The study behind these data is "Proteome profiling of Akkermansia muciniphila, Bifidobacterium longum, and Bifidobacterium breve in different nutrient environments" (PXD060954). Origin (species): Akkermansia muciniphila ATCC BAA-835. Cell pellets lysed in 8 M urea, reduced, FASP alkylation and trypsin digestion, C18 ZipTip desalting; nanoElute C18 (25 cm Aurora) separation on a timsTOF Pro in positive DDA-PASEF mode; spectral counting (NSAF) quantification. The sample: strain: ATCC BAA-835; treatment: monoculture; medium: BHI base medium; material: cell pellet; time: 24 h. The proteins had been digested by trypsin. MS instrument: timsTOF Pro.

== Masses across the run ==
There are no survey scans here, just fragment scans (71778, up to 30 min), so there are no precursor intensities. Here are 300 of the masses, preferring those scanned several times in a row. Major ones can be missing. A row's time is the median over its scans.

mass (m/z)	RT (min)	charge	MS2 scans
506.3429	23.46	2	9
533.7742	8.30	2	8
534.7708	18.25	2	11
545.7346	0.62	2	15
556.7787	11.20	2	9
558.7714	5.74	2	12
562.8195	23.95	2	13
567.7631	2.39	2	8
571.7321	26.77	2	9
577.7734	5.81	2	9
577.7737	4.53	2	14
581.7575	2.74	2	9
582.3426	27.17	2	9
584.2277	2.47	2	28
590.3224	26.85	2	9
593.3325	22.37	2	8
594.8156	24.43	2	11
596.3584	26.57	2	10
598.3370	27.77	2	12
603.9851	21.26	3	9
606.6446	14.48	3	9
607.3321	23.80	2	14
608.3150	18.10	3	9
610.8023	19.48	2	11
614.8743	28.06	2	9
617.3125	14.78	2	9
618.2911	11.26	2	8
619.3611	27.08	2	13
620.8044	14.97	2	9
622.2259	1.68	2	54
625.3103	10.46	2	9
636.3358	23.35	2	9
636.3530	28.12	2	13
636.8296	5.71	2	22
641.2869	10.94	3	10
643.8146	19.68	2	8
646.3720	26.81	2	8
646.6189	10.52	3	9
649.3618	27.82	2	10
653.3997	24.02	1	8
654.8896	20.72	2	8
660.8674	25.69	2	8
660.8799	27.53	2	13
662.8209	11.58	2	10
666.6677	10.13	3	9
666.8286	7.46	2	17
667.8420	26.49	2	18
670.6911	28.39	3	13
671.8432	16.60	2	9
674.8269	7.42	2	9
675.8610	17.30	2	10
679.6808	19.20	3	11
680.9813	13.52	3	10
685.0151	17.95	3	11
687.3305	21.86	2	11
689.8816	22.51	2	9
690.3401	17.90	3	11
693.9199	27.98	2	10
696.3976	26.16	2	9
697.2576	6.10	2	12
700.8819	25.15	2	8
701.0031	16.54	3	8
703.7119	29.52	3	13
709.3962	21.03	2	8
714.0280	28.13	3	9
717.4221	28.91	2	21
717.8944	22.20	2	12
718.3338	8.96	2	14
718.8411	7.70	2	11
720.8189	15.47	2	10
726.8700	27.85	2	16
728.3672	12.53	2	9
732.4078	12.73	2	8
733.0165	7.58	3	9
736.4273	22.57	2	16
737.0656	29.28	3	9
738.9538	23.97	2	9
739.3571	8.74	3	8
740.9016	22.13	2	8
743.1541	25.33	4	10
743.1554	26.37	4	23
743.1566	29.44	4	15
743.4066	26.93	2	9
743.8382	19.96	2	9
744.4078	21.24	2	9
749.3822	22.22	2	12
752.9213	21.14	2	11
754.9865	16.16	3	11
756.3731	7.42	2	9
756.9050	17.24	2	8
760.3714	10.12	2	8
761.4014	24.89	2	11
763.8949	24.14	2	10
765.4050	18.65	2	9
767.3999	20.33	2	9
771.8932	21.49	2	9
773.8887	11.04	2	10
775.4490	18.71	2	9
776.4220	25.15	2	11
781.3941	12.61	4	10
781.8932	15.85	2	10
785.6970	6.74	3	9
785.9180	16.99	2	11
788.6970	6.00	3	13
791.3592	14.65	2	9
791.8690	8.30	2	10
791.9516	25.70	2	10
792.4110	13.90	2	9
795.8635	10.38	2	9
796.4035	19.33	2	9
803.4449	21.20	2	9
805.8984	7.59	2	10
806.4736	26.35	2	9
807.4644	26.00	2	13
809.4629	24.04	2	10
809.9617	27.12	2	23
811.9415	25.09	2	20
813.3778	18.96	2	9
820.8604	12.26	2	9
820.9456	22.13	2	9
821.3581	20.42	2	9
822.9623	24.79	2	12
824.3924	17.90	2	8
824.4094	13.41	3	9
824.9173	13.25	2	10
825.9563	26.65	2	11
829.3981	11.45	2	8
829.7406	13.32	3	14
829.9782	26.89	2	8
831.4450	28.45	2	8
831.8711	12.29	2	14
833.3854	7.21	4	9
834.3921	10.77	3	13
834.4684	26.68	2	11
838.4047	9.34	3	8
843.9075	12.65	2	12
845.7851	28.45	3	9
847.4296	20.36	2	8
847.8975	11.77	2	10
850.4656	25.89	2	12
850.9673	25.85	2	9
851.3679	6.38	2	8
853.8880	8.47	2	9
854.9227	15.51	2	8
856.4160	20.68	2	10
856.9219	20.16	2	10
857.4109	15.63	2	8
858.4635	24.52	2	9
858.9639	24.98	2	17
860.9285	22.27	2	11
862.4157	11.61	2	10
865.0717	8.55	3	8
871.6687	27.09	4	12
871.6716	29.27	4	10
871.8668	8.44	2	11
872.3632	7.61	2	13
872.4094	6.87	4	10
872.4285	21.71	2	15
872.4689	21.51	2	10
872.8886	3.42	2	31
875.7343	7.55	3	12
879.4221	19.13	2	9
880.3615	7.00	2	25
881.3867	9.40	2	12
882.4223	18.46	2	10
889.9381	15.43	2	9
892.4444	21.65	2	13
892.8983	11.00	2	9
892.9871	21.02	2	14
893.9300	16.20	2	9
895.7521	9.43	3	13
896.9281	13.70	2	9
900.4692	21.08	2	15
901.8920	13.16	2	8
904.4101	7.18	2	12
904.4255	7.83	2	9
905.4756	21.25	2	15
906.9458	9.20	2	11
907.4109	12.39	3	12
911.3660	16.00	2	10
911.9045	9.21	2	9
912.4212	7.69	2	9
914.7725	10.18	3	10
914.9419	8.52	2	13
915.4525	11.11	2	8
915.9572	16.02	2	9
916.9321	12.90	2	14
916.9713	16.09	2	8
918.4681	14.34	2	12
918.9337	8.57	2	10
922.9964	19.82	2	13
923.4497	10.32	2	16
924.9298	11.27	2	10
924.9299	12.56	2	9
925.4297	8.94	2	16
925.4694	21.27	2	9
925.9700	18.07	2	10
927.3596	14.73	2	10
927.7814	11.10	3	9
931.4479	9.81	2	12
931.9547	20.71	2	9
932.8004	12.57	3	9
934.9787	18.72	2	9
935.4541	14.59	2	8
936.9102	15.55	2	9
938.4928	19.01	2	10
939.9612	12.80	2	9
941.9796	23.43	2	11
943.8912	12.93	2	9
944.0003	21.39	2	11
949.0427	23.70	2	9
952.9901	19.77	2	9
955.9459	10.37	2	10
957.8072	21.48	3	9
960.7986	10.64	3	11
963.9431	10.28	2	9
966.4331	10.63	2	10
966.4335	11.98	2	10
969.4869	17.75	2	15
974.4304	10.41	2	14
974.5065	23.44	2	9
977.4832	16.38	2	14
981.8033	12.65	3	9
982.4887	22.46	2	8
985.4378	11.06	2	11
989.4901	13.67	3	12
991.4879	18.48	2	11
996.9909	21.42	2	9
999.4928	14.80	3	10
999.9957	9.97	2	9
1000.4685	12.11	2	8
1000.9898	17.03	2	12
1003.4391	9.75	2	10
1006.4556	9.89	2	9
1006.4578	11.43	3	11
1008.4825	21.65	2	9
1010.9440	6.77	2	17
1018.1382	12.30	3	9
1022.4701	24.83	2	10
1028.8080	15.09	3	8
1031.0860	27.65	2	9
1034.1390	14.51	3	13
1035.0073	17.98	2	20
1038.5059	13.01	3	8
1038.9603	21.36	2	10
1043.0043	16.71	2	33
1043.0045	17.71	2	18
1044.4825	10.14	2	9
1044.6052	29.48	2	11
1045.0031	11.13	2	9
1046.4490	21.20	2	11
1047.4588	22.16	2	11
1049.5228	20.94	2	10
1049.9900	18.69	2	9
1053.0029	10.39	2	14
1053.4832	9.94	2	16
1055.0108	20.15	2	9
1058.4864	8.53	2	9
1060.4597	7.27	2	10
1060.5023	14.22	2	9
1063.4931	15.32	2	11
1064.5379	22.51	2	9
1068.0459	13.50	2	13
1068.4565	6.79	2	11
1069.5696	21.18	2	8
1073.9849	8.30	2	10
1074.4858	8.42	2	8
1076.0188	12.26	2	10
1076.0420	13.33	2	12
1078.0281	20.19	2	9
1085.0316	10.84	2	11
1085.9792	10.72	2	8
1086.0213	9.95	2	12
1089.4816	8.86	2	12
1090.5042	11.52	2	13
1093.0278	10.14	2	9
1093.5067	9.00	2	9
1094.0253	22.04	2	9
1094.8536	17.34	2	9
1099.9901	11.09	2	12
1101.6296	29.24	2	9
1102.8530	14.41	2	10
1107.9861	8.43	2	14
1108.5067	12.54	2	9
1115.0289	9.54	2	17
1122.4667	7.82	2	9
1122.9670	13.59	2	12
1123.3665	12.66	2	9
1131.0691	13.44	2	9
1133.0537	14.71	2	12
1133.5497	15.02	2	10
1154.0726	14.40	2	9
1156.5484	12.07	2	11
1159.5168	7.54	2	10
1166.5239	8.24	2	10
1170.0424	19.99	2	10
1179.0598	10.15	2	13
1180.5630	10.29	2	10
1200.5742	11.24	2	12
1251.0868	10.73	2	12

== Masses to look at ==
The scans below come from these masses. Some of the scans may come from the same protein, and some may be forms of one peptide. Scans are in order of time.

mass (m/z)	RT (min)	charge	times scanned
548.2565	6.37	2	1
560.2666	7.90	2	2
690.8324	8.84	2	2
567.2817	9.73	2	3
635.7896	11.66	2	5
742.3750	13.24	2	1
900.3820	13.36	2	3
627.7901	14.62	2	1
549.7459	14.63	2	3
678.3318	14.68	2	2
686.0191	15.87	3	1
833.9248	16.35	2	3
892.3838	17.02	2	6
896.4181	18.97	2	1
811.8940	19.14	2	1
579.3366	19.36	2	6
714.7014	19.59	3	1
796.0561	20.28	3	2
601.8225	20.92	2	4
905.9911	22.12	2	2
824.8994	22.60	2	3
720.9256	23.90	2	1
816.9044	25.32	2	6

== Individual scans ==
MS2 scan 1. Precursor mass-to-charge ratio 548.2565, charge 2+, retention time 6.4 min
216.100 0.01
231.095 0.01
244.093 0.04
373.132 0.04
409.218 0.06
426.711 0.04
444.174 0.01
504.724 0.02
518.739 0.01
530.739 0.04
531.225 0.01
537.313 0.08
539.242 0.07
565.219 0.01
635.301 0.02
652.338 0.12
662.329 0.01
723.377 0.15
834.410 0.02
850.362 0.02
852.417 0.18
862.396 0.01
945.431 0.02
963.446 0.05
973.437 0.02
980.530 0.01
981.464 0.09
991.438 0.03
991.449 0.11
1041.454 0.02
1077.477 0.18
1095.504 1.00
Proposed peptide: NEEADKYAR, 0.99
Source protein: Nitroreductase (Amuc_1440, B2UKY9)
Ions assigned:
a2	216.100
b2	244.093
b3	373.132
y3	409.218
y7^2	426.711
b4	444.174
y4	537.313
p-H2O^2	539.242
y5	652.338
y6	723.377
y7-H2O	834.410
b7	850.362
y7	852.417
y8-H2O	963.446
y8	981.464
p	1095.504

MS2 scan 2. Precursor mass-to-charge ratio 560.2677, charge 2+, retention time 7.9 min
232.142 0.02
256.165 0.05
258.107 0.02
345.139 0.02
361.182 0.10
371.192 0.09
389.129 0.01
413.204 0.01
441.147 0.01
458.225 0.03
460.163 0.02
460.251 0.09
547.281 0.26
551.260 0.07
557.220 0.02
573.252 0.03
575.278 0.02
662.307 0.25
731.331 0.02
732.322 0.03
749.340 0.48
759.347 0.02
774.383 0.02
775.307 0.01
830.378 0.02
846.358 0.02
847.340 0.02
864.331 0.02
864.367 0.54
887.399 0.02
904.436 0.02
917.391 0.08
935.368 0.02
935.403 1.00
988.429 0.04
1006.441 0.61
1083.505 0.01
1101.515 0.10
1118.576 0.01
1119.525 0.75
Proposed peptide: IAADSDSVEGR, 0.99
Source protein: MotA/TolQ/ExbB proton channel (Amuc_1865, B2UN68)
Ions assigned:
y2	232.142
b3	256.165
AAD internal	258.107
AADS internal	345.139
y3	361.182
b4	371.192
ADSD internal	389.129
b5	458.225
y4	460.251
y5	547.281
p-H2O^2	551.260
b6	573.252
y6	662.307
y7-H2O	731.331
y7	749.340
b8	759.347
y8-H2O	846.358
y8-NH3	847.340
y8	864.367
y9-H2O	917.391
y9	935.403
y10-H2O	988.429
y10	1006.441
p	1119.525

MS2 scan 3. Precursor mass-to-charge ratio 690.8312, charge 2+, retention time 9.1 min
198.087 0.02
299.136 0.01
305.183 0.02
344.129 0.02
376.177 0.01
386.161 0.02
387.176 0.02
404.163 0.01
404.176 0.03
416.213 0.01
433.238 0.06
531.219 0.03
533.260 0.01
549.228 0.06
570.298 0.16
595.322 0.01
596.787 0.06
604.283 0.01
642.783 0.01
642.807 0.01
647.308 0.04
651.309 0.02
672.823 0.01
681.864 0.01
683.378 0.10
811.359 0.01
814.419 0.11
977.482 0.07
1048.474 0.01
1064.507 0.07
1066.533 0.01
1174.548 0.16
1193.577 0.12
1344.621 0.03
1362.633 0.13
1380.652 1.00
Proposed peptide: STQSYMLHQGTK, 0.99
Source protein: Homoserine O-acetyltransferase (metXA, B2ULH3)
Ions assigned:
b3-H2O	299.136
y3	305.183
a4	376.177
b4-H2O	386.161
b4	404.176
y4-NH3	416.213
y4	433.238
b5-H2O	549.228
y5	570.298
y10^2	596.787
y11^2	647.308
y6	683.378
b7	811.359
y7	814.419
y8	977.482
y9	1064.507
y10-H2O	1174.548
p	1380.652

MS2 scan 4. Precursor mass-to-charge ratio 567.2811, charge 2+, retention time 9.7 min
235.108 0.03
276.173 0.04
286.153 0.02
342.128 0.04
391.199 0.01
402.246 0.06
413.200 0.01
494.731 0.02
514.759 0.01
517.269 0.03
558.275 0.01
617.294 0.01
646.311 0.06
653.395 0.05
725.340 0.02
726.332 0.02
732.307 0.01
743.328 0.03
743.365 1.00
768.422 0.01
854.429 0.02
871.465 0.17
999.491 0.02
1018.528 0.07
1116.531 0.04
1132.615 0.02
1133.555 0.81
Proposed peptide: DFKPEDVQR, 0.99
Source protein: Nitroreductase (Amuc_1440, B2UKY9)
Ions assigned:
a2	235.108
y2-NH3	286.153
PED internal	342.128
b3	391.199
y3	402.246
y4	517.269
p-H2O^2	558.275
b5	617.294
y5	646.311
y6-NH3	726.332
b6	732.307
y6	743.365
y7-NH3	854.429
y7	871.465
y8	1018.528
p	1133.555

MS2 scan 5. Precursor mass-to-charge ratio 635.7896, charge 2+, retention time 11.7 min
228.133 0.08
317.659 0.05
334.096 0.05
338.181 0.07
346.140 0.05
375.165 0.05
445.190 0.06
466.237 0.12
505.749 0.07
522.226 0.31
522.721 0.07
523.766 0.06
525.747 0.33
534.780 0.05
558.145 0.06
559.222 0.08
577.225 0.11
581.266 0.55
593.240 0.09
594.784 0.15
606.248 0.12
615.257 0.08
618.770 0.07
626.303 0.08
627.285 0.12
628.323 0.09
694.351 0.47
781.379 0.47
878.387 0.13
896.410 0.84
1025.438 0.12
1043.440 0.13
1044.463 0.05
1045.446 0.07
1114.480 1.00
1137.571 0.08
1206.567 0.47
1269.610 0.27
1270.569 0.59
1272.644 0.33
Proposed peptide: GVAM(+15.99)DSLDQYR, 0.99
Source protein: Nitroreductase (Amuc_1440, B2UKY9)
Ions assigned:
b3	228.133
y2	338.181
b4	375.165
y3	466.237
y8^2	522.226
b6-H2O	559.222
b6	577.225
y4	581.266
y5	694.351
y6	781.379
y7-H2O	878.387
y7	896.410
y8-H2O	1025.438
y8	1043.440
y9	1114.480
p	1270.569

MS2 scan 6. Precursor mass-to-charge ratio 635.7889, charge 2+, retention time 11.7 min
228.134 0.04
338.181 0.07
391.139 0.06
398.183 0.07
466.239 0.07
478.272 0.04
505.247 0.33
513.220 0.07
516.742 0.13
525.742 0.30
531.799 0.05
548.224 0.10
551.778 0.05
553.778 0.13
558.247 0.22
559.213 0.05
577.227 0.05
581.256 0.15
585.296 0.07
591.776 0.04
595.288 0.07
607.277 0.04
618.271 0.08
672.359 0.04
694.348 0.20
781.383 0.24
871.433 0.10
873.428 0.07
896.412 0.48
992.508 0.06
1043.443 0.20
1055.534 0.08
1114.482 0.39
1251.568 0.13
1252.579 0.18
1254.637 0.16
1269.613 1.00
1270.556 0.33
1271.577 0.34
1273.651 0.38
The same precursor as scan 5 and at about the same time. The peaks in common include that scan's b6, y2, y3, y5, y6, y7, y8 and y9.
Proposed peptide: GVAM(+15.99)DSLDQYR, 0.99
Source protein: Nitroreductase (Amuc_1440, B2UKY9)
Ions assigned:
b3	228.134
y2	338.181
y3	466.239
y8-H2O^2	513.220
b6-H2O	559.213
b6	577.227
y10^2	607.277
y5	694.348
y6	781.383
y7	896.412
y8	1043.443
y9	1114.482

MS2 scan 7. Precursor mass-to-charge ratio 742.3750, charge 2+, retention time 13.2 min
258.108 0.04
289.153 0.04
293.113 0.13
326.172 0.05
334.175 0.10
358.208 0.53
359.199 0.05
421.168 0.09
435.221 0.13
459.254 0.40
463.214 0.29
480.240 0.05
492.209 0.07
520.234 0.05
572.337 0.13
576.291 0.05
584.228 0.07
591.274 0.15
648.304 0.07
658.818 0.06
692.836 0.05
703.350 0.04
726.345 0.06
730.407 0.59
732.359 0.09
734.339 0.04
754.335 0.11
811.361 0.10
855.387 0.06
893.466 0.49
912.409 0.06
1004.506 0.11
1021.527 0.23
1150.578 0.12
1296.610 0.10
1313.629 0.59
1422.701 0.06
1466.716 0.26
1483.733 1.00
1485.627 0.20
Proposed peptide: VAYEQYGTLTPNK, 0.99
Source protein: Homoserine O-acetyltransferase (metXA, B2ULH3)
Ions assigned:
EQ internal	258.108
YE internal	293.113
b3	334.175
y3	358.208
YEQ internal	421.168
a4	435.221
y4	459.254
b4	463.214
AYEQ internal	492.209
y5	572.337
YEQY internal	584.228
b5	591.274
y12^2	692.836
a6	726.345
y7	730.407
b6	754.335
b7	811.361
y8	893.466
b8	912.409
y9-NH3	1004.506
y9	1021.527
y10	1150.578
y11-NH3	1296.610
y11	1313.629
p	1483.733

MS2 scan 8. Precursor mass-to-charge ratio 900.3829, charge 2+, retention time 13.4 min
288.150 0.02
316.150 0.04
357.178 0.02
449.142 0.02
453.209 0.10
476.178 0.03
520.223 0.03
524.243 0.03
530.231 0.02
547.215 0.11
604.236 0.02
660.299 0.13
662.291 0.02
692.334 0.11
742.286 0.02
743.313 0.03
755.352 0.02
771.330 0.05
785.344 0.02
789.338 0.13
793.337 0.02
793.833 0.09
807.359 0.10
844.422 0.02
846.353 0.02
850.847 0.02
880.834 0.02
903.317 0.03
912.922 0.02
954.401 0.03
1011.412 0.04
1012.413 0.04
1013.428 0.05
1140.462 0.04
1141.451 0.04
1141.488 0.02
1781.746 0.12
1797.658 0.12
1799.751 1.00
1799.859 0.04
Proposed peptide: VDTC(+57.02)ALEGM(+15.99)DPAAYDR, 0.99
Source protein: Nitroreductase (Amuc_1440, B2UKY9)
Ions assigned:
a3	288.150
b3	316.150
y3	453.209
b4	476.178
y4	524.243
b5	547.215
b6	660.299
y6	692.334
b7-H2O	771.330
b7	789.338
y14^2	793.337
y7	807.359
b8	846.353
y15^2	850.847
y8	954.401
y9	1011.412
y9+i	1012.413
y10	1140.462
p	1799.751

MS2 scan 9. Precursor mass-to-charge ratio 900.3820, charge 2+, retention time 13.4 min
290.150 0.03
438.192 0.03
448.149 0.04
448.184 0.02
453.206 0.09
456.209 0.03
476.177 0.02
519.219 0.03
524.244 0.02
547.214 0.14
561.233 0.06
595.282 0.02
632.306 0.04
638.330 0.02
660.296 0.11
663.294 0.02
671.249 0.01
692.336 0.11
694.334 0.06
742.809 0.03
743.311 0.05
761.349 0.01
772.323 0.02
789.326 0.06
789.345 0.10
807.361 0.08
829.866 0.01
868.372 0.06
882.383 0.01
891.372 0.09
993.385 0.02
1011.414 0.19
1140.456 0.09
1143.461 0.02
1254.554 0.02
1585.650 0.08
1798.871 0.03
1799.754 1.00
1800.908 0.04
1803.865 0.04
Same precursor as scan 8 and at about the same time. Shared peaks include scan 8's b6, b7, y3, y4, y6, y7, y9 and y10.
Proposed peptide: VDTC(+57.02)ALEGM(+15.99)DPAAYDR, 0.99
Source protein: Nitroreductase (Amuc_1440, B2UKY9)
Ions assigned:
y2	290.150
DTC(+57.02)A internal	448.149
a4	448.184
y3	453.206
b4	476.177
a5	519.219
y4	524.244
b5	547.214
y5	595.282
a6	632.306
b6	660.296
y6	692.336
y13^2	742.809
y13^2+i	743.311
a7	761.349
b7	789.345
y7	807.361
p-H2O^2	891.372
b9	993.385
y9	1011.414
y10	1140.456
y14	1585.650
p	1799.754

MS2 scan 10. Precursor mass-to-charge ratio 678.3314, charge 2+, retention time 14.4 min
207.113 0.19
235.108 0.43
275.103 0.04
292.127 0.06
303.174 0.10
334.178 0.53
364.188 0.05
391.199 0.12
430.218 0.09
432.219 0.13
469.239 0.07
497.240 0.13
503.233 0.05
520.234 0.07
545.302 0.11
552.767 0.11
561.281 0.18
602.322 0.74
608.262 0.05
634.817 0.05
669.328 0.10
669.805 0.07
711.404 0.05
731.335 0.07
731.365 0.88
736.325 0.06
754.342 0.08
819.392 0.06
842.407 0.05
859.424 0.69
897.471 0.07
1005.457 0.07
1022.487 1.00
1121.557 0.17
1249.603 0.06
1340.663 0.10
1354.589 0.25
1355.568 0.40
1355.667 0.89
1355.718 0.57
Proposed peptide: SFVYQEGLEQR, 0.99
Source protein: Homoserine O-acetyltransferase (metXA, B2ULH3)
Ions assigned:
a2	207.113
b2	235.108
YQ internal	292.127
y2	303.174
b3	334.178
VYQ internal	391.199
y7^2	430.218
y3	432.219
b4	497.240
y8-NH3^2	503.233
y4	545.302
y9-NH3^2	552.767
y9^2	561.281
y5	602.322
b5-NH3	608.262
y10^2	634.817
p-H2O^2	669.328
y6	731.365
b6-H2O	736.325
b6	754.342
y7-NH3	842.407
y7	859.424
y8-NH3	1005.457
y8	1022.487
y9	1121.557

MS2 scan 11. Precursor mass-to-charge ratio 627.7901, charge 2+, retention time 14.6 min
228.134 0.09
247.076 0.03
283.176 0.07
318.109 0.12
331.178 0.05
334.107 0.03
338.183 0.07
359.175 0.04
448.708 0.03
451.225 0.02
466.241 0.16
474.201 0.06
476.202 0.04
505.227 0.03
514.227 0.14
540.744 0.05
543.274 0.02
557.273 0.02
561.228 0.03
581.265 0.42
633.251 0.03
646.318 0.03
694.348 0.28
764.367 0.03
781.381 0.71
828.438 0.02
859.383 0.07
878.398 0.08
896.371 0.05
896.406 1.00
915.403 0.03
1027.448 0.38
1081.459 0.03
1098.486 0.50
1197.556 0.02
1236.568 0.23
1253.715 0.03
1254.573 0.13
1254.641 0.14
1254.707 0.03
Compared with scan 6, this peptide measures about 16.00 Da lighter. Recurring here: scan 6's b3, y2, y3, y5, y6 and y7. Moved by the same mass: scan 6's b6 to 561.228, y8 to 1027.448, y9 to 1098.486.
Proposed peptide: GVAMDSLDQYR, 0.99
Source protein: Nitroreductase (Amuc_1440, B2UKY9)
Ions assigned:
b3	228.134
MD internal	247.076
AMD internal	318.109
a4	331.178
MDS internal	334.107
y2	338.183
b4	359.175
y7^2	448.708
y3	466.241
b5	474.201
y8-H2O^2	505.227
y8^2	514.227
y9-H2O^2	540.744
b6	561.228
y4	581.265
y5	694.348
y6	781.381
y7-H2O	878.398
y7	896.406
y8	1027.448
y9-NH3	1081.459
y9	1098.486
y10	1197.556
p	1254.573

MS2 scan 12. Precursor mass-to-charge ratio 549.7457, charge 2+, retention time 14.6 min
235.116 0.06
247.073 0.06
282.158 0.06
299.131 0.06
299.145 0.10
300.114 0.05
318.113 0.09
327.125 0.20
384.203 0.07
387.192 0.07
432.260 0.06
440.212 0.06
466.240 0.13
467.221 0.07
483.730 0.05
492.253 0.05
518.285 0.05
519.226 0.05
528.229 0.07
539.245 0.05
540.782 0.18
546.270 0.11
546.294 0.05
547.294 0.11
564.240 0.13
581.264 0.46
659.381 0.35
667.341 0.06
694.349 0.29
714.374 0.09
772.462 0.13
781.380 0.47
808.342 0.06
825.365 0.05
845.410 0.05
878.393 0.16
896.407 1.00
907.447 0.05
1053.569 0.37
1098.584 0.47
Relative to scan 11, this peptide measures about 156.09 Da lighter. Recurring here: that scan's y3, y4, y5, y6 and y7. Moved by the same mass: that scan's b5 to 318.113 (b3 here).
Proposed peptide: AMDSLDQYR, 0.99
Source protein: Nitroreductase (Amuc_1440, B2UKY9)
Ions assigned:
MD internal	247.073
b3	318.113
y3	466.240
y4-NH3	564.240
y4	581.264
y5	694.349
y6	781.380
y7-H2O	878.393
y7	896.407

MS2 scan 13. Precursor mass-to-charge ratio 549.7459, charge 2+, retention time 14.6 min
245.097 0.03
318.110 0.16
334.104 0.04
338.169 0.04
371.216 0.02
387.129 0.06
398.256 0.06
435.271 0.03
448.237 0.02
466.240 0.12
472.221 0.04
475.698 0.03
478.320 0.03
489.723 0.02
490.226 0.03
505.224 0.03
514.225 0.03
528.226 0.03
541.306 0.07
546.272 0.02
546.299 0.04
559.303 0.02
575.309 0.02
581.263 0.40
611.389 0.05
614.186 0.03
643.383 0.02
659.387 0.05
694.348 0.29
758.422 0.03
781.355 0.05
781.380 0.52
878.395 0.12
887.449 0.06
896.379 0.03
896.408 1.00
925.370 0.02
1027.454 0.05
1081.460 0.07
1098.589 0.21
Same precursor as scan 12 and at about the same time. Recurring here: scan 12's b3, y3, y4, y5, y6 and y7.
Proposed peptide: AMDSLDQYR, 0.99
Source protein: Nitroreductase (Amuc_1440, B2UKY9)
Ions assigned:
b3	318.110
MDS internal	334.104
b4-H2O	387.129
y3	466.240
y8-H2O^2	505.224
y8^2	514.225
y4	581.263
y5	694.348
y6	781.380
y7-H2O	878.395
y7	896.408
y8	1027.454

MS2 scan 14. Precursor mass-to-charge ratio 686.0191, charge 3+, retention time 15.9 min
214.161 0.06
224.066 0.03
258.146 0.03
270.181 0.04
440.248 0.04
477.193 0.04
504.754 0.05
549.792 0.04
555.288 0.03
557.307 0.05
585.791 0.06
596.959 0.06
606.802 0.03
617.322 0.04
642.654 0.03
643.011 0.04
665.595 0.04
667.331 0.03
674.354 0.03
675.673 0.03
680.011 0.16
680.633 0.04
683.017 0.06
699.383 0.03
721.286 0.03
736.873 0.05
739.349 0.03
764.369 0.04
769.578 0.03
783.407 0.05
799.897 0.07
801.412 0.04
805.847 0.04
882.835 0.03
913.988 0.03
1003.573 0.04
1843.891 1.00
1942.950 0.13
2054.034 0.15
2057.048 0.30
Proposed peptide: LVGTSGQVHAFDVQEEAIR, 0.90
Source protein: Putative rRNA methylase (Amuc_0960, B2UQQ7)
Ions assigned:
VGT internal	258.146
b3	270.181
b5-H2O	440.248
b12^2	606.802
y5	617.322
p-H2O^3	680.011
y14^2	799.897
y17	1843.891
y18	1942.950

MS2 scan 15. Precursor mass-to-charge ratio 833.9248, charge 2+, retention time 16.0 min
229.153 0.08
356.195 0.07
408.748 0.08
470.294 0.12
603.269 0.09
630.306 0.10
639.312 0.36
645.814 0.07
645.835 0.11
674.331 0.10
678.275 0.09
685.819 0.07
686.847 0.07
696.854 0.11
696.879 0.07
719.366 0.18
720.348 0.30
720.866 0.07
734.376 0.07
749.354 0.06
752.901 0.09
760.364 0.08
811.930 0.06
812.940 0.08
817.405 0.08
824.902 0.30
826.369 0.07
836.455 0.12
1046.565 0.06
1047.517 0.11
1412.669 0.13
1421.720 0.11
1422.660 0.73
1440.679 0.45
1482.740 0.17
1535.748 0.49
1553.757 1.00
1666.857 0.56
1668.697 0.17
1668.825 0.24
Proposed peptide: unknown

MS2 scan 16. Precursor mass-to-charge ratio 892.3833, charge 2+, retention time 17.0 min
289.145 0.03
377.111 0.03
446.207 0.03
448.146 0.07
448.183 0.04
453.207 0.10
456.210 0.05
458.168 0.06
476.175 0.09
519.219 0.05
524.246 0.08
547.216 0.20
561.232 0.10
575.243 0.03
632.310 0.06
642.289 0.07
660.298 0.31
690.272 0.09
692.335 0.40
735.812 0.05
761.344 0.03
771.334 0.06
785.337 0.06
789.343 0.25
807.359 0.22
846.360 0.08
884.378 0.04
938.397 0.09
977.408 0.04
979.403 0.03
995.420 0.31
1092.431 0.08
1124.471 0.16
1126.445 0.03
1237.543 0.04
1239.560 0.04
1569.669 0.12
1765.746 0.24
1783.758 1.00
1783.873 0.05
Compared with scan 9, this peptide measures about 16.00 Da lighter. Recurring here: scan 9's b4, b5, b6, b7, y3, y4, y6 and y7. Moved by the same mass: that scan's b9 to 977.408, y9 to 995.420, y10 to 1124.471, y14 to 1569.669.
Proposed peptide: VDTC(+57.02)ALEGMDPAAYDR, 0.99
Source protein: Nitroreductase (Amuc_1440, B2UKY9)
Ions assigned:
DTC(+57.02) internal	377.111
TC(+57.02)AL internal	446.207
DTC(+57.02)A internal	448.146
a4	448.183
y3	453.207
b4-H2O	458.168
b4	476.175
a5	519.219
y4	524.246
b5	547.216
a6	632.310
b6-H2O	642.289
b6	660.298
y6	692.335
a7	761.344
b7-H2O	771.334
y14^2	785.337
b7	789.343
y7	807.359
b8	846.360
y8	938.397
b9	977.408
y9	995.420
b10	1092.431
y10	1124.471
y11	1237.543
y14	1569.669
p	1783.758

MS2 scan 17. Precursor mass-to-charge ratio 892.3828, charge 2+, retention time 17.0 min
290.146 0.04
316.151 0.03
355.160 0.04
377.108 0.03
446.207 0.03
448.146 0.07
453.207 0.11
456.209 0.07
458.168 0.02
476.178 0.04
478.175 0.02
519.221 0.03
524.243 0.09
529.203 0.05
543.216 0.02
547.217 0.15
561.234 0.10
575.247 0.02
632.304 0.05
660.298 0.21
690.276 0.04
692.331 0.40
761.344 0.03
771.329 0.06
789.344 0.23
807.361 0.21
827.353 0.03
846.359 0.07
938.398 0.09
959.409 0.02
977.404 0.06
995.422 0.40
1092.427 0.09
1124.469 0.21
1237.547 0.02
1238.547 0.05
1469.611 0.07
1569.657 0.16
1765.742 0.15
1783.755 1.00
Same precursor as scan 16 and at about the same time. The peaks in common include scan 16's y4, y6, y7, y8, y9, y10, y11 and y14.
Proposed peptide: VDTC(+57.02)ALEGMDPAAYDR, 0.99
Source protein: Nitroreductase (Amuc_1440, B2UKY9)
Ions assigned:
y2	290.146
b3	316.151
DPAA internal	355.160
DTC(+57.02) internal	377.108
TC(+57.02)AL internal	446.207
DTC(+57.02)A internal	448.146
y3	453.207
b4-H2O	458.168
b4	476.178
a5	519.221
y4	524.243
b5-H2O	529.203
b5	547.217
a6	632.304
b6	660.298
y6	692.331
a7	761.344
b7-H2O	771.329
b7	789.344
y7	807.361
b8	846.359
y8	938.398
b9	977.404
y9	995.422
b10	1092.427
y10	1124.469
y11	1237.547
y14	1569.657
p	1783.755

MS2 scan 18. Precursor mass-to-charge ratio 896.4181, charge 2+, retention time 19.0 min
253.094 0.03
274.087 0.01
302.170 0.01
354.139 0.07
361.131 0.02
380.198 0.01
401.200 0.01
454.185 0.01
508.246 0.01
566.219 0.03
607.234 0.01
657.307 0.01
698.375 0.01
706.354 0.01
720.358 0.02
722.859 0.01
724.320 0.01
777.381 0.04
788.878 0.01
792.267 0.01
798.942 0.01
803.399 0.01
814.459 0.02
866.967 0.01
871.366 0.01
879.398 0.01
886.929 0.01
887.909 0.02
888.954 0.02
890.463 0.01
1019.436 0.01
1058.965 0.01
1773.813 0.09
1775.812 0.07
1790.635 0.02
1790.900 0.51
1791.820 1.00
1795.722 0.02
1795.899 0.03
Proposed peptide: DHTPDGTFQTALEGFR, 0.90
Source protein: Homoserine O-acetyltransferase (metXA, B2ULH3)
Ions assigned:
b2	253.094
b3	354.139
y4	508.246
b5	566.219
b8	871.366
p-NH3^2	887.909
p	1791.820

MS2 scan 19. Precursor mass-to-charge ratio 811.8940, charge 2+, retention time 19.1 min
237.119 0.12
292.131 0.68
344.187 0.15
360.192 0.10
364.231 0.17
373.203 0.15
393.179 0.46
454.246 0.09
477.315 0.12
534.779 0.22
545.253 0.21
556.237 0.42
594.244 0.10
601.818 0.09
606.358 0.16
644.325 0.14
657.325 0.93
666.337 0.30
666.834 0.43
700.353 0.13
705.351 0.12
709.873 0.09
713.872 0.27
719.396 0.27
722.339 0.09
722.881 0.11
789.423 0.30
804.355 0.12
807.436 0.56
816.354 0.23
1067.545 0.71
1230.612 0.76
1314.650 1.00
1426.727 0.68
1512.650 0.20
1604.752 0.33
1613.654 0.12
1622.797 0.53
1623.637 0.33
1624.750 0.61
Proposed peptide: ILHLENSPYYTLC(+57.02), 0.99
Source protein: Nitroreductase (Amuc_1440, B2UKY9)
Ions assigned:
y2	292.131
b3	364.231
y3	393.179
b4	477.315
y4	556.237
b5	606.358
b11-H2O^2	657.325
b11^2	666.337
b11^2+i	666.834
b12-H2O^2	713.872
b12^2	722.881
b7-H2O	789.423
b7	807.436
y6	816.354
b9	1067.545
b10	1230.612
b12-H2O	1426.727

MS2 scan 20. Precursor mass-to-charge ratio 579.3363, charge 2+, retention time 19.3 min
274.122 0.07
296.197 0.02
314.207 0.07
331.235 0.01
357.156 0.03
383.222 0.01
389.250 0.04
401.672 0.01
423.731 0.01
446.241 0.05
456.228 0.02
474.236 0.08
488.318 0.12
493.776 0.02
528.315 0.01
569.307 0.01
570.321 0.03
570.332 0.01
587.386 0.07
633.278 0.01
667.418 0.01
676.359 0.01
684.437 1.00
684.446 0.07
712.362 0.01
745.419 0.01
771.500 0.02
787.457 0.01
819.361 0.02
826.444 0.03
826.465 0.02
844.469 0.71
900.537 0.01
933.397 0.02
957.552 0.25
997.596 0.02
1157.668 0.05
Proposed peptide: SLIC(+57.02)PVVLTR, 0.99
Source protein: MotA/TolQ/ExbB proton channel (Amuc_1865, B2UN68)
Ions assigned:
IC(+57.02) internal	274.122
b3-H2O	296.197
b3	314.207
C(+57.02)PV internal	357.156
y3	389.250
a4	446.241
b4-H2O	456.228
b4	474.236
y4	488.318
p-H2O^2	570.332
y5	587.386
y6-NH3	667.418
y6	684.437
y7-H2O	826.465
y7	844.469
y8	957.552
p	1157.668

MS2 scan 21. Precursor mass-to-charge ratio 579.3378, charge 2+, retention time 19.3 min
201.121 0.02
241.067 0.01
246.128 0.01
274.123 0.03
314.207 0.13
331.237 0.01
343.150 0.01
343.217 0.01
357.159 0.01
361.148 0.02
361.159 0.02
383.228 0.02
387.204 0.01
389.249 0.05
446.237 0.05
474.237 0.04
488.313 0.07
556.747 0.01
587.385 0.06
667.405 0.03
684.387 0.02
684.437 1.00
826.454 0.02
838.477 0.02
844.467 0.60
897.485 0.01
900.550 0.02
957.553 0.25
The same precursor as scan 20 and at about the same time. The peaks in common include that scan's b3, b4, y3, y4, y5, y6, y7 and y8.
Proposed peptide: SLIC(+57.02)PVVLTR, 0.99
Source protein: MotA/TolQ/ExbB proton channel (Amuc_1865, B2UN68)
Ions assigned:
b2	201.121
IC(+57.02)-CO internal	246.128
IC(+57.02) internal	274.123
b3	314.207
C(+57.02)PV internal	357.159
LIC(+57.02) internal	387.204
y3	389.249
b4	474.237
y4	488.313
y5	587.385
y6-NH3	667.405
y6	684.437
y7-H2O	826.454
y7	844.467
y8	957.553

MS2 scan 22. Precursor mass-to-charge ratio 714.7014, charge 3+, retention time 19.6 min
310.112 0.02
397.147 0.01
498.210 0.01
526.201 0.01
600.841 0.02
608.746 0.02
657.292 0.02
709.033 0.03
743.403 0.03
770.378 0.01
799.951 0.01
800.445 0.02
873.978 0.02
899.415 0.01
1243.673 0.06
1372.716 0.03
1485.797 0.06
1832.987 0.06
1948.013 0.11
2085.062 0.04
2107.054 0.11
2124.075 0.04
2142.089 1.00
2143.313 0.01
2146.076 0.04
Proposed peptide: GHDSFLLEPELYAEPIRR, 0.90
Source protein: Homoserine O-acetyltransferase (metXA, B2ULH3)
Ions assigned:
b3	310.112
b4	397.147
b5-H2O	526.201
b6	657.292
p-NH3^3	709.033
y12^2	743.403
b7	770.378
y13^2	799.951
b8	899.415
y10	1243.673
y11	1372.716
y12	1485.797
y15	1832.987
y16	1948.013
y17	2085.062
p	2142.089

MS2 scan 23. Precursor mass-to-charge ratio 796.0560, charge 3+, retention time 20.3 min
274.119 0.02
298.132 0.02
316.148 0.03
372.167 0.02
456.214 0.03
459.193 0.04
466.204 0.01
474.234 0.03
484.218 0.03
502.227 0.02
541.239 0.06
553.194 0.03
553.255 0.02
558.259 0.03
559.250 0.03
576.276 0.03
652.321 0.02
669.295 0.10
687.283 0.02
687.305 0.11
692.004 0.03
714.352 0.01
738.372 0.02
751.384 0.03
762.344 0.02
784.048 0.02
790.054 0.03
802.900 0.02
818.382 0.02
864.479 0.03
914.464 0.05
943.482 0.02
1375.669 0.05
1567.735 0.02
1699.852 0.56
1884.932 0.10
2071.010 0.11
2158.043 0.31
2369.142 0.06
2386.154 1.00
Proposed peptide: EVSWGQPQVTDASHLVVFC(+57.02)AR, 0.99
Source protein: Nitroreductase (Amuc_1440, B2UKY9)
Ions assigned:
SW internal	274.119
b3	316.148
WGQ internal	372.167
a4	474.234
b4-H2O	484.218
b4	502.227
b5-H2O	541.239
y4	553.255
b5	559.250
y5	652.321
b6-H2O	669.295
b6	687.305
y6	751.384
p-H2O^3	790.054
b15^2	818.382
y7	864.479
y16^2	914.464
y12	1375.669
y15	1699.852
y17	1884.932
y18	2071.010
y19	2158.043
p	2386.154

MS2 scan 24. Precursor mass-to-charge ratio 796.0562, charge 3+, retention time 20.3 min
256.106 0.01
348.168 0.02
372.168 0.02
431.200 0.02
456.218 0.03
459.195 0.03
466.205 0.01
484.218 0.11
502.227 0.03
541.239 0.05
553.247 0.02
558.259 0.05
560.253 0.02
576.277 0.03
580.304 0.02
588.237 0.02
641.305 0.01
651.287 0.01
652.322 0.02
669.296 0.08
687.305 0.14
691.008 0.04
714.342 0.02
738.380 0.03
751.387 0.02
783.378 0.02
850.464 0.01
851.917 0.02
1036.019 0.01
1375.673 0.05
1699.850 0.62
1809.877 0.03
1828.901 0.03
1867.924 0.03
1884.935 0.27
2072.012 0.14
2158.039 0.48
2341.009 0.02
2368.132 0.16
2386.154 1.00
Same precursor as scan 23 and at about the same time. The peaks in common include that scan's b6, y4, y5, y6, y12, y15, y17 and y19.
Proposed peptide: EVSWGQPQVTDASHLVVFC(+57.02)AR, 0.90
Source protein: Nitroreductase (Amuc_1440, B2UKY9)
Ions assigned:
SWGQ internal	459.195
b4-H2O	484.218
b4	502.227
b5-H2O	541.239
y4	553.247
y10^2	580.304
y5	652.322
b6-H2O	669.296
b6	687.305
y18^3	691.008
y6	751.387
y18^2	1036.019
y12	1375.673
y15	1699.850
y16-H2O	1809.877
y17-NH3	1867.924
y17	1884.935
y19	2158.039
p	2386.154

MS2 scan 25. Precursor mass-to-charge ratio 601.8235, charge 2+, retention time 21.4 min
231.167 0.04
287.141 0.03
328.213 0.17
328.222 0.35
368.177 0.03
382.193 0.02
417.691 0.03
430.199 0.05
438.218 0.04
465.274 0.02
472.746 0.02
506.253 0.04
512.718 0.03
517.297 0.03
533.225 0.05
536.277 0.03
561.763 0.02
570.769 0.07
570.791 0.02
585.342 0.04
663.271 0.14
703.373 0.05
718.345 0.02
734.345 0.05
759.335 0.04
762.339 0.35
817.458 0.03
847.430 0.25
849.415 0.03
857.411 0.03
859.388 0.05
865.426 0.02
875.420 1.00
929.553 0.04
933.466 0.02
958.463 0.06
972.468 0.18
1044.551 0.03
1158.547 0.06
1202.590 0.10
Proposed peptide: FDRDEVIPVI, 0.99
Source protein: Nitroreductase (Amuc_1440, B2UKY9)
Ions assigned:
y2	231.167
y3	328.222
b7^2	438.218
b9^2	536.277
b5	663.271
a6	734.345
b6	762.339
a7	847.430
b7-H2O	857.411
b7	875.420
b8	972.468

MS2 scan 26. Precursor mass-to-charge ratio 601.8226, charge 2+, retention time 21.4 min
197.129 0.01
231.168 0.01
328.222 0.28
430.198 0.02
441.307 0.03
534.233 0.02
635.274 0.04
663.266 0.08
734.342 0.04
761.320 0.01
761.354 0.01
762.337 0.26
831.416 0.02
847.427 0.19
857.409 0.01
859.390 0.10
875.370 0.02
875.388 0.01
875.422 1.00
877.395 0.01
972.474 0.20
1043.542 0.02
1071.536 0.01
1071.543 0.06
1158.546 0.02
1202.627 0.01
Same precursor as scan 25 and at about the same time. Shared peaks include that scan's b5, b6, b7, b8, y2 and y3.
Proposed peptide: FDRDEVIPVI, 0.99
Source protein: Nitroreductase (Amuc_1440, B2UKY9)
Ions assigned:
PV internal	197.129
y2	231.168
y3	328.222
y4	441.307
b4	534.233
a5	635.274
b5	663.266
a6	734.342
b6	762.337
a7	847.427
b7-H2O	857.409
b7	875.422
b8	972.474
a9	1043.542
b9	1071.543

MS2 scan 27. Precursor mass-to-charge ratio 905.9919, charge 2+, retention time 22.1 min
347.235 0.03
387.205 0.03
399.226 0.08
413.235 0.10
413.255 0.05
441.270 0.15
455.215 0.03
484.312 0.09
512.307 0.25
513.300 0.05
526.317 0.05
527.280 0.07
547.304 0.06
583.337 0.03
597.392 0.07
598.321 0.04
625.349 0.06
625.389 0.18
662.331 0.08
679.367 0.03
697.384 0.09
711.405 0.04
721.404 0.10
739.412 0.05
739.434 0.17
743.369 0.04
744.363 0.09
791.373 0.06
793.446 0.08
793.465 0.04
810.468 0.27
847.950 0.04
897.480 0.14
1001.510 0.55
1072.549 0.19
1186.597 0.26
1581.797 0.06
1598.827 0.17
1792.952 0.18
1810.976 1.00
Proposed peptide: LVLDALNAPLEDEASLK, 0.99
Source protein: MotA/TolQ/ExbB proton channel (Amuc_1865, B2UN68)
Ions assigned:
y3	347.235
VLDA internal	399.226
LDAL internal	413.235
b4	441.270
PLED internal	455.215
a5	484.312
b5	512.307
y5	547.304
a6	597.392
b6	625.389
y6	662.331
b7	739.434
y14^2	743.369
y7	791.373
b8-NH3	793.446
b8	810.468
p-NH3^2	897.480
y9	1001.510
y10	1072.549
y11	1186.597
y15-NH3	1581.797
y15	1598.827
p	1810.976

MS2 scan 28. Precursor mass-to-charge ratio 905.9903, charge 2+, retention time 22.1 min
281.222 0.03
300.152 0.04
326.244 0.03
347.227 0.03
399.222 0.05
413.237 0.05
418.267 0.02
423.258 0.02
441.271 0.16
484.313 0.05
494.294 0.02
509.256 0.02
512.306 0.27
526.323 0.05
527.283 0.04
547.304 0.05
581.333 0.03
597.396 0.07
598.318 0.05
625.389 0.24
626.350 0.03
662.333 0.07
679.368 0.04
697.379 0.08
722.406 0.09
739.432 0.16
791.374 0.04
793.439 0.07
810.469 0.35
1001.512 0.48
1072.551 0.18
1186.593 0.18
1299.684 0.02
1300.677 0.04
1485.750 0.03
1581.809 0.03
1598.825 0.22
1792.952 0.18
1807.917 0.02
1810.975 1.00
Same precursor as scan 27 and at about the same time. The peaks in common include scan 27's y3, y5, y6, y7, y9, y10, y11 and y15.
Proposed peptide: LVLDALNAPLEDEASLK, 0.99
Source protein: MotA/TolQ/ExbB proton channel (Amuc_1865, B2UN68)
Ions assigned:
LDA internal	300.152
b3	326.244
y3	347.227
VLDA internal	399.222
LDAL internal	413.237
y4	418.267
b4-H2O	423.258
b4	441.271
a5	484.313
b5-H2O	494.294
b5	512.306
y5	547.304
a6	597.396
b6	625.389
y6	662.333
b7-NH3	722.406
b7	739.432
y7	791.374
b8-NH3	793.439
b8	810.469
y9	1001.512
y10	1072.551
y11	1186.593
y12	1299.684
y14	1485.750
y15-NH3	1581.809
y15	1598.825
p	1810.975

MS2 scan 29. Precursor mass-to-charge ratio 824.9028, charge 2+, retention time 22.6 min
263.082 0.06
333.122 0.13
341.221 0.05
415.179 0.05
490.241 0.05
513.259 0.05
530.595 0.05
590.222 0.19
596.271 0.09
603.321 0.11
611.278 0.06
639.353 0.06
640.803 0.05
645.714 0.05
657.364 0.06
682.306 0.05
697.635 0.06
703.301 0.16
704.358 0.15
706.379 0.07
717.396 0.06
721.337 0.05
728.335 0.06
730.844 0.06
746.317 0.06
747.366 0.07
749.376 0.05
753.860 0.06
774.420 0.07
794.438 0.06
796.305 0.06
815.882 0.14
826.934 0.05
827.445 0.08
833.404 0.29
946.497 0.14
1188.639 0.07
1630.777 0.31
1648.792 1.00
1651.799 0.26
Proposed peptide: M(+15.99)NAQELIETLEWR, 0.99
Source protein: Nitroreductase (Amuc_1440, B2UKY9)
Ions assigned:
b3	333.122
y3	490.241
b5	590.222
y4	603.321
b6	703.301
p-H2O^2	815.882
y6	833.404
y7	946.497
y9	1188.639
p	1648.792

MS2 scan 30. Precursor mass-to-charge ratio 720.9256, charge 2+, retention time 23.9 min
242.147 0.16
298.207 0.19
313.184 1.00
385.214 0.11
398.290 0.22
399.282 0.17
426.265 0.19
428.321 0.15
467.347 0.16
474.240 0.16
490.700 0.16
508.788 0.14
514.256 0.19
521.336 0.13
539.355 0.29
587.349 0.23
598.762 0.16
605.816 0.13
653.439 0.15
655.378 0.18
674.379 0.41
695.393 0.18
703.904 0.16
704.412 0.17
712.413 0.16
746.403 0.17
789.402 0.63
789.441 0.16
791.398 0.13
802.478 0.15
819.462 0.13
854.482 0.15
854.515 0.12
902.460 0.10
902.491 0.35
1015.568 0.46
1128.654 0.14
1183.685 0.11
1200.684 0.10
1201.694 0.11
Proposed peptide: LQALLLDSLGIER, 0.99
Source protein: Homoserine O-acetyltransferase (metXA, B2ULH3)
Ions assigned:
b2	242.147
ALL internal	298.207
b3	313.184
b4	426.265
b5-H2O	521.336
b5	539.355
y5	587.349
y12-H2O^2	655.378
y6	674.379
p-NH3^2	712.413
y7	789.402
b8	854.482
y8	902.491
y9	1015.568
y10	1128.654

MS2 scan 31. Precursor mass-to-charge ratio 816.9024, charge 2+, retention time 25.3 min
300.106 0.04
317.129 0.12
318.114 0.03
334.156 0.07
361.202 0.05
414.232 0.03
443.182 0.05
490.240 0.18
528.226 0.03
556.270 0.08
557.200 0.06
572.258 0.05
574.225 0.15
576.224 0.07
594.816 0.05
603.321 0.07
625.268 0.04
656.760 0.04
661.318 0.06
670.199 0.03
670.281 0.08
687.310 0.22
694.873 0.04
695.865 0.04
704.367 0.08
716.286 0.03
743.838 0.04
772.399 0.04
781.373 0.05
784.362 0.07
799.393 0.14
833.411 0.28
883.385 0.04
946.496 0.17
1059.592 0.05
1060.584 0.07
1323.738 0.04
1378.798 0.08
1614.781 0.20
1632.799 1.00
Against scan 29, the neutral mass is about 16.00 Da lighter. Recurring here: that scan's y3, y4, y6 and y7. Shifted by that mass: scan 29's b3 to 317.129, b5 to 574.225, b6 to 687.310.
Proposed peptide: MNAQELIETLEWR, 0.99
Source protein: Nitroreductase (Amuc_1440, B2UKY9)
Ions assigned:
b3-NH3	300.106
b3	317.129
y2	361.202
y3	490.240
b5-NH3	557.200
b5	574.225
y9^2	594.816
y4	603.321
b6-NH3	670.281
b6	687.310
y5	704.367
y6	833.411
y7	946.496
y8	1059.592
p	1632.799

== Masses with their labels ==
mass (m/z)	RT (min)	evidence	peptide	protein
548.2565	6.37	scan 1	NEEADKYAR	Nitroreductase (B2UKY9)
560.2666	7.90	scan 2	IAADSDSVEGR	MotA/TolQ/ExbB proton channel (B2UN68)
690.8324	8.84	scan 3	STQSYMLHQGTK	metXA
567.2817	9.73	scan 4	DFKPEDVQR	Nitroreductase (B2UKY9)
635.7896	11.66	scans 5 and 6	GVAM(+15.99)DSLDQYR	Nitroreductase (B2UKY9)
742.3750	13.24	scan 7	VAYEQYGTLTPNK	metXA
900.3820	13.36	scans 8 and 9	VDTC(+57.02)ALEGM(+15.99)DPAAYDR	Nitroreductase (B2UKY9)
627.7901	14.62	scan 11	GVAMDSLDQYR	Nitroreductase (B2UKY9)
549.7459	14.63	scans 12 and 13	AMDSLDQYR	Nitroreductase (B2UKY9)
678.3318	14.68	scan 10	SFVYQEGLEQR	metXA
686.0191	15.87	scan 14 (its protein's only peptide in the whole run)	LVGTSGQVHAFDVQEEAIR	Putative rRNA methylase (B2UQQ7) (rests on one peptide)
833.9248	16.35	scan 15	unknown	-
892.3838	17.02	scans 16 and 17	VDTC(+57.02)ALEGMDPAAYDR	Nitroreductase (B2UKY9)
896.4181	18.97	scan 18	DHTPDGTFQTALEGFR	metXA
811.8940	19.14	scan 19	ILHLENSPYYTLC(+57.02)	Nitroreductase (B2UKY9)
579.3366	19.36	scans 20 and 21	SLIC(+57.02)PVVLTR	MotA/TolQ/ExbB proton channel (B2UN68)
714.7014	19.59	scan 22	GHDSFLLEPELYAEPIRR	metXA
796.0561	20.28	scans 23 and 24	EVSWGQPQVTDASHLVVFC(+57.02)AR	Nitroreductase (B2UKY9)
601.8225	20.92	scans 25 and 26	FDRDEVIPVI	Nitroreductase (B2UKY9)
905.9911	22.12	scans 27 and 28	LVLDALNAPLEDEASLK	MotA/TolQ/ExbB proton channel (B2UN68)
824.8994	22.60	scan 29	M(+15.99)NAQELIETLEWR	Nitroreductase (B2UKY9)
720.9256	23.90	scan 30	LQALLLDSLGIER	metXA
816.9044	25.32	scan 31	MNAQELIETLEWR	Nitroreductase (B2UKY9)

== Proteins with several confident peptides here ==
- Scans 1, 4, 5, 6, 8, 9, 11, 12, 13, 16, 17, 19, 23, 24, 25, 26, 29 and 31: 9 peptides of Nitroreductase (Amuc_1440, B2UKY9). These scans cover residues 3-15, 67-87, 89-97, 107-117, 156-184, 192-200 and 206-215 of its 215 residues.
- Scans 2, 20, 21, 27 and 28: 3 peptides of MotA/TolQ/ExbB proton channel (Amuc_1865, B2UN68). These scans cover residues 44-53 and 71-98 of its 210 residues.
- Scans 3, 7, 10, 18, 22 and 30: 6 peptides of Homoserine O-acetyltransferase (metXA, B2ULH3). These scans cover residues 30-42, 139-151, 233-243, 263-274, 298-313 and 359-376 of its 387 residues.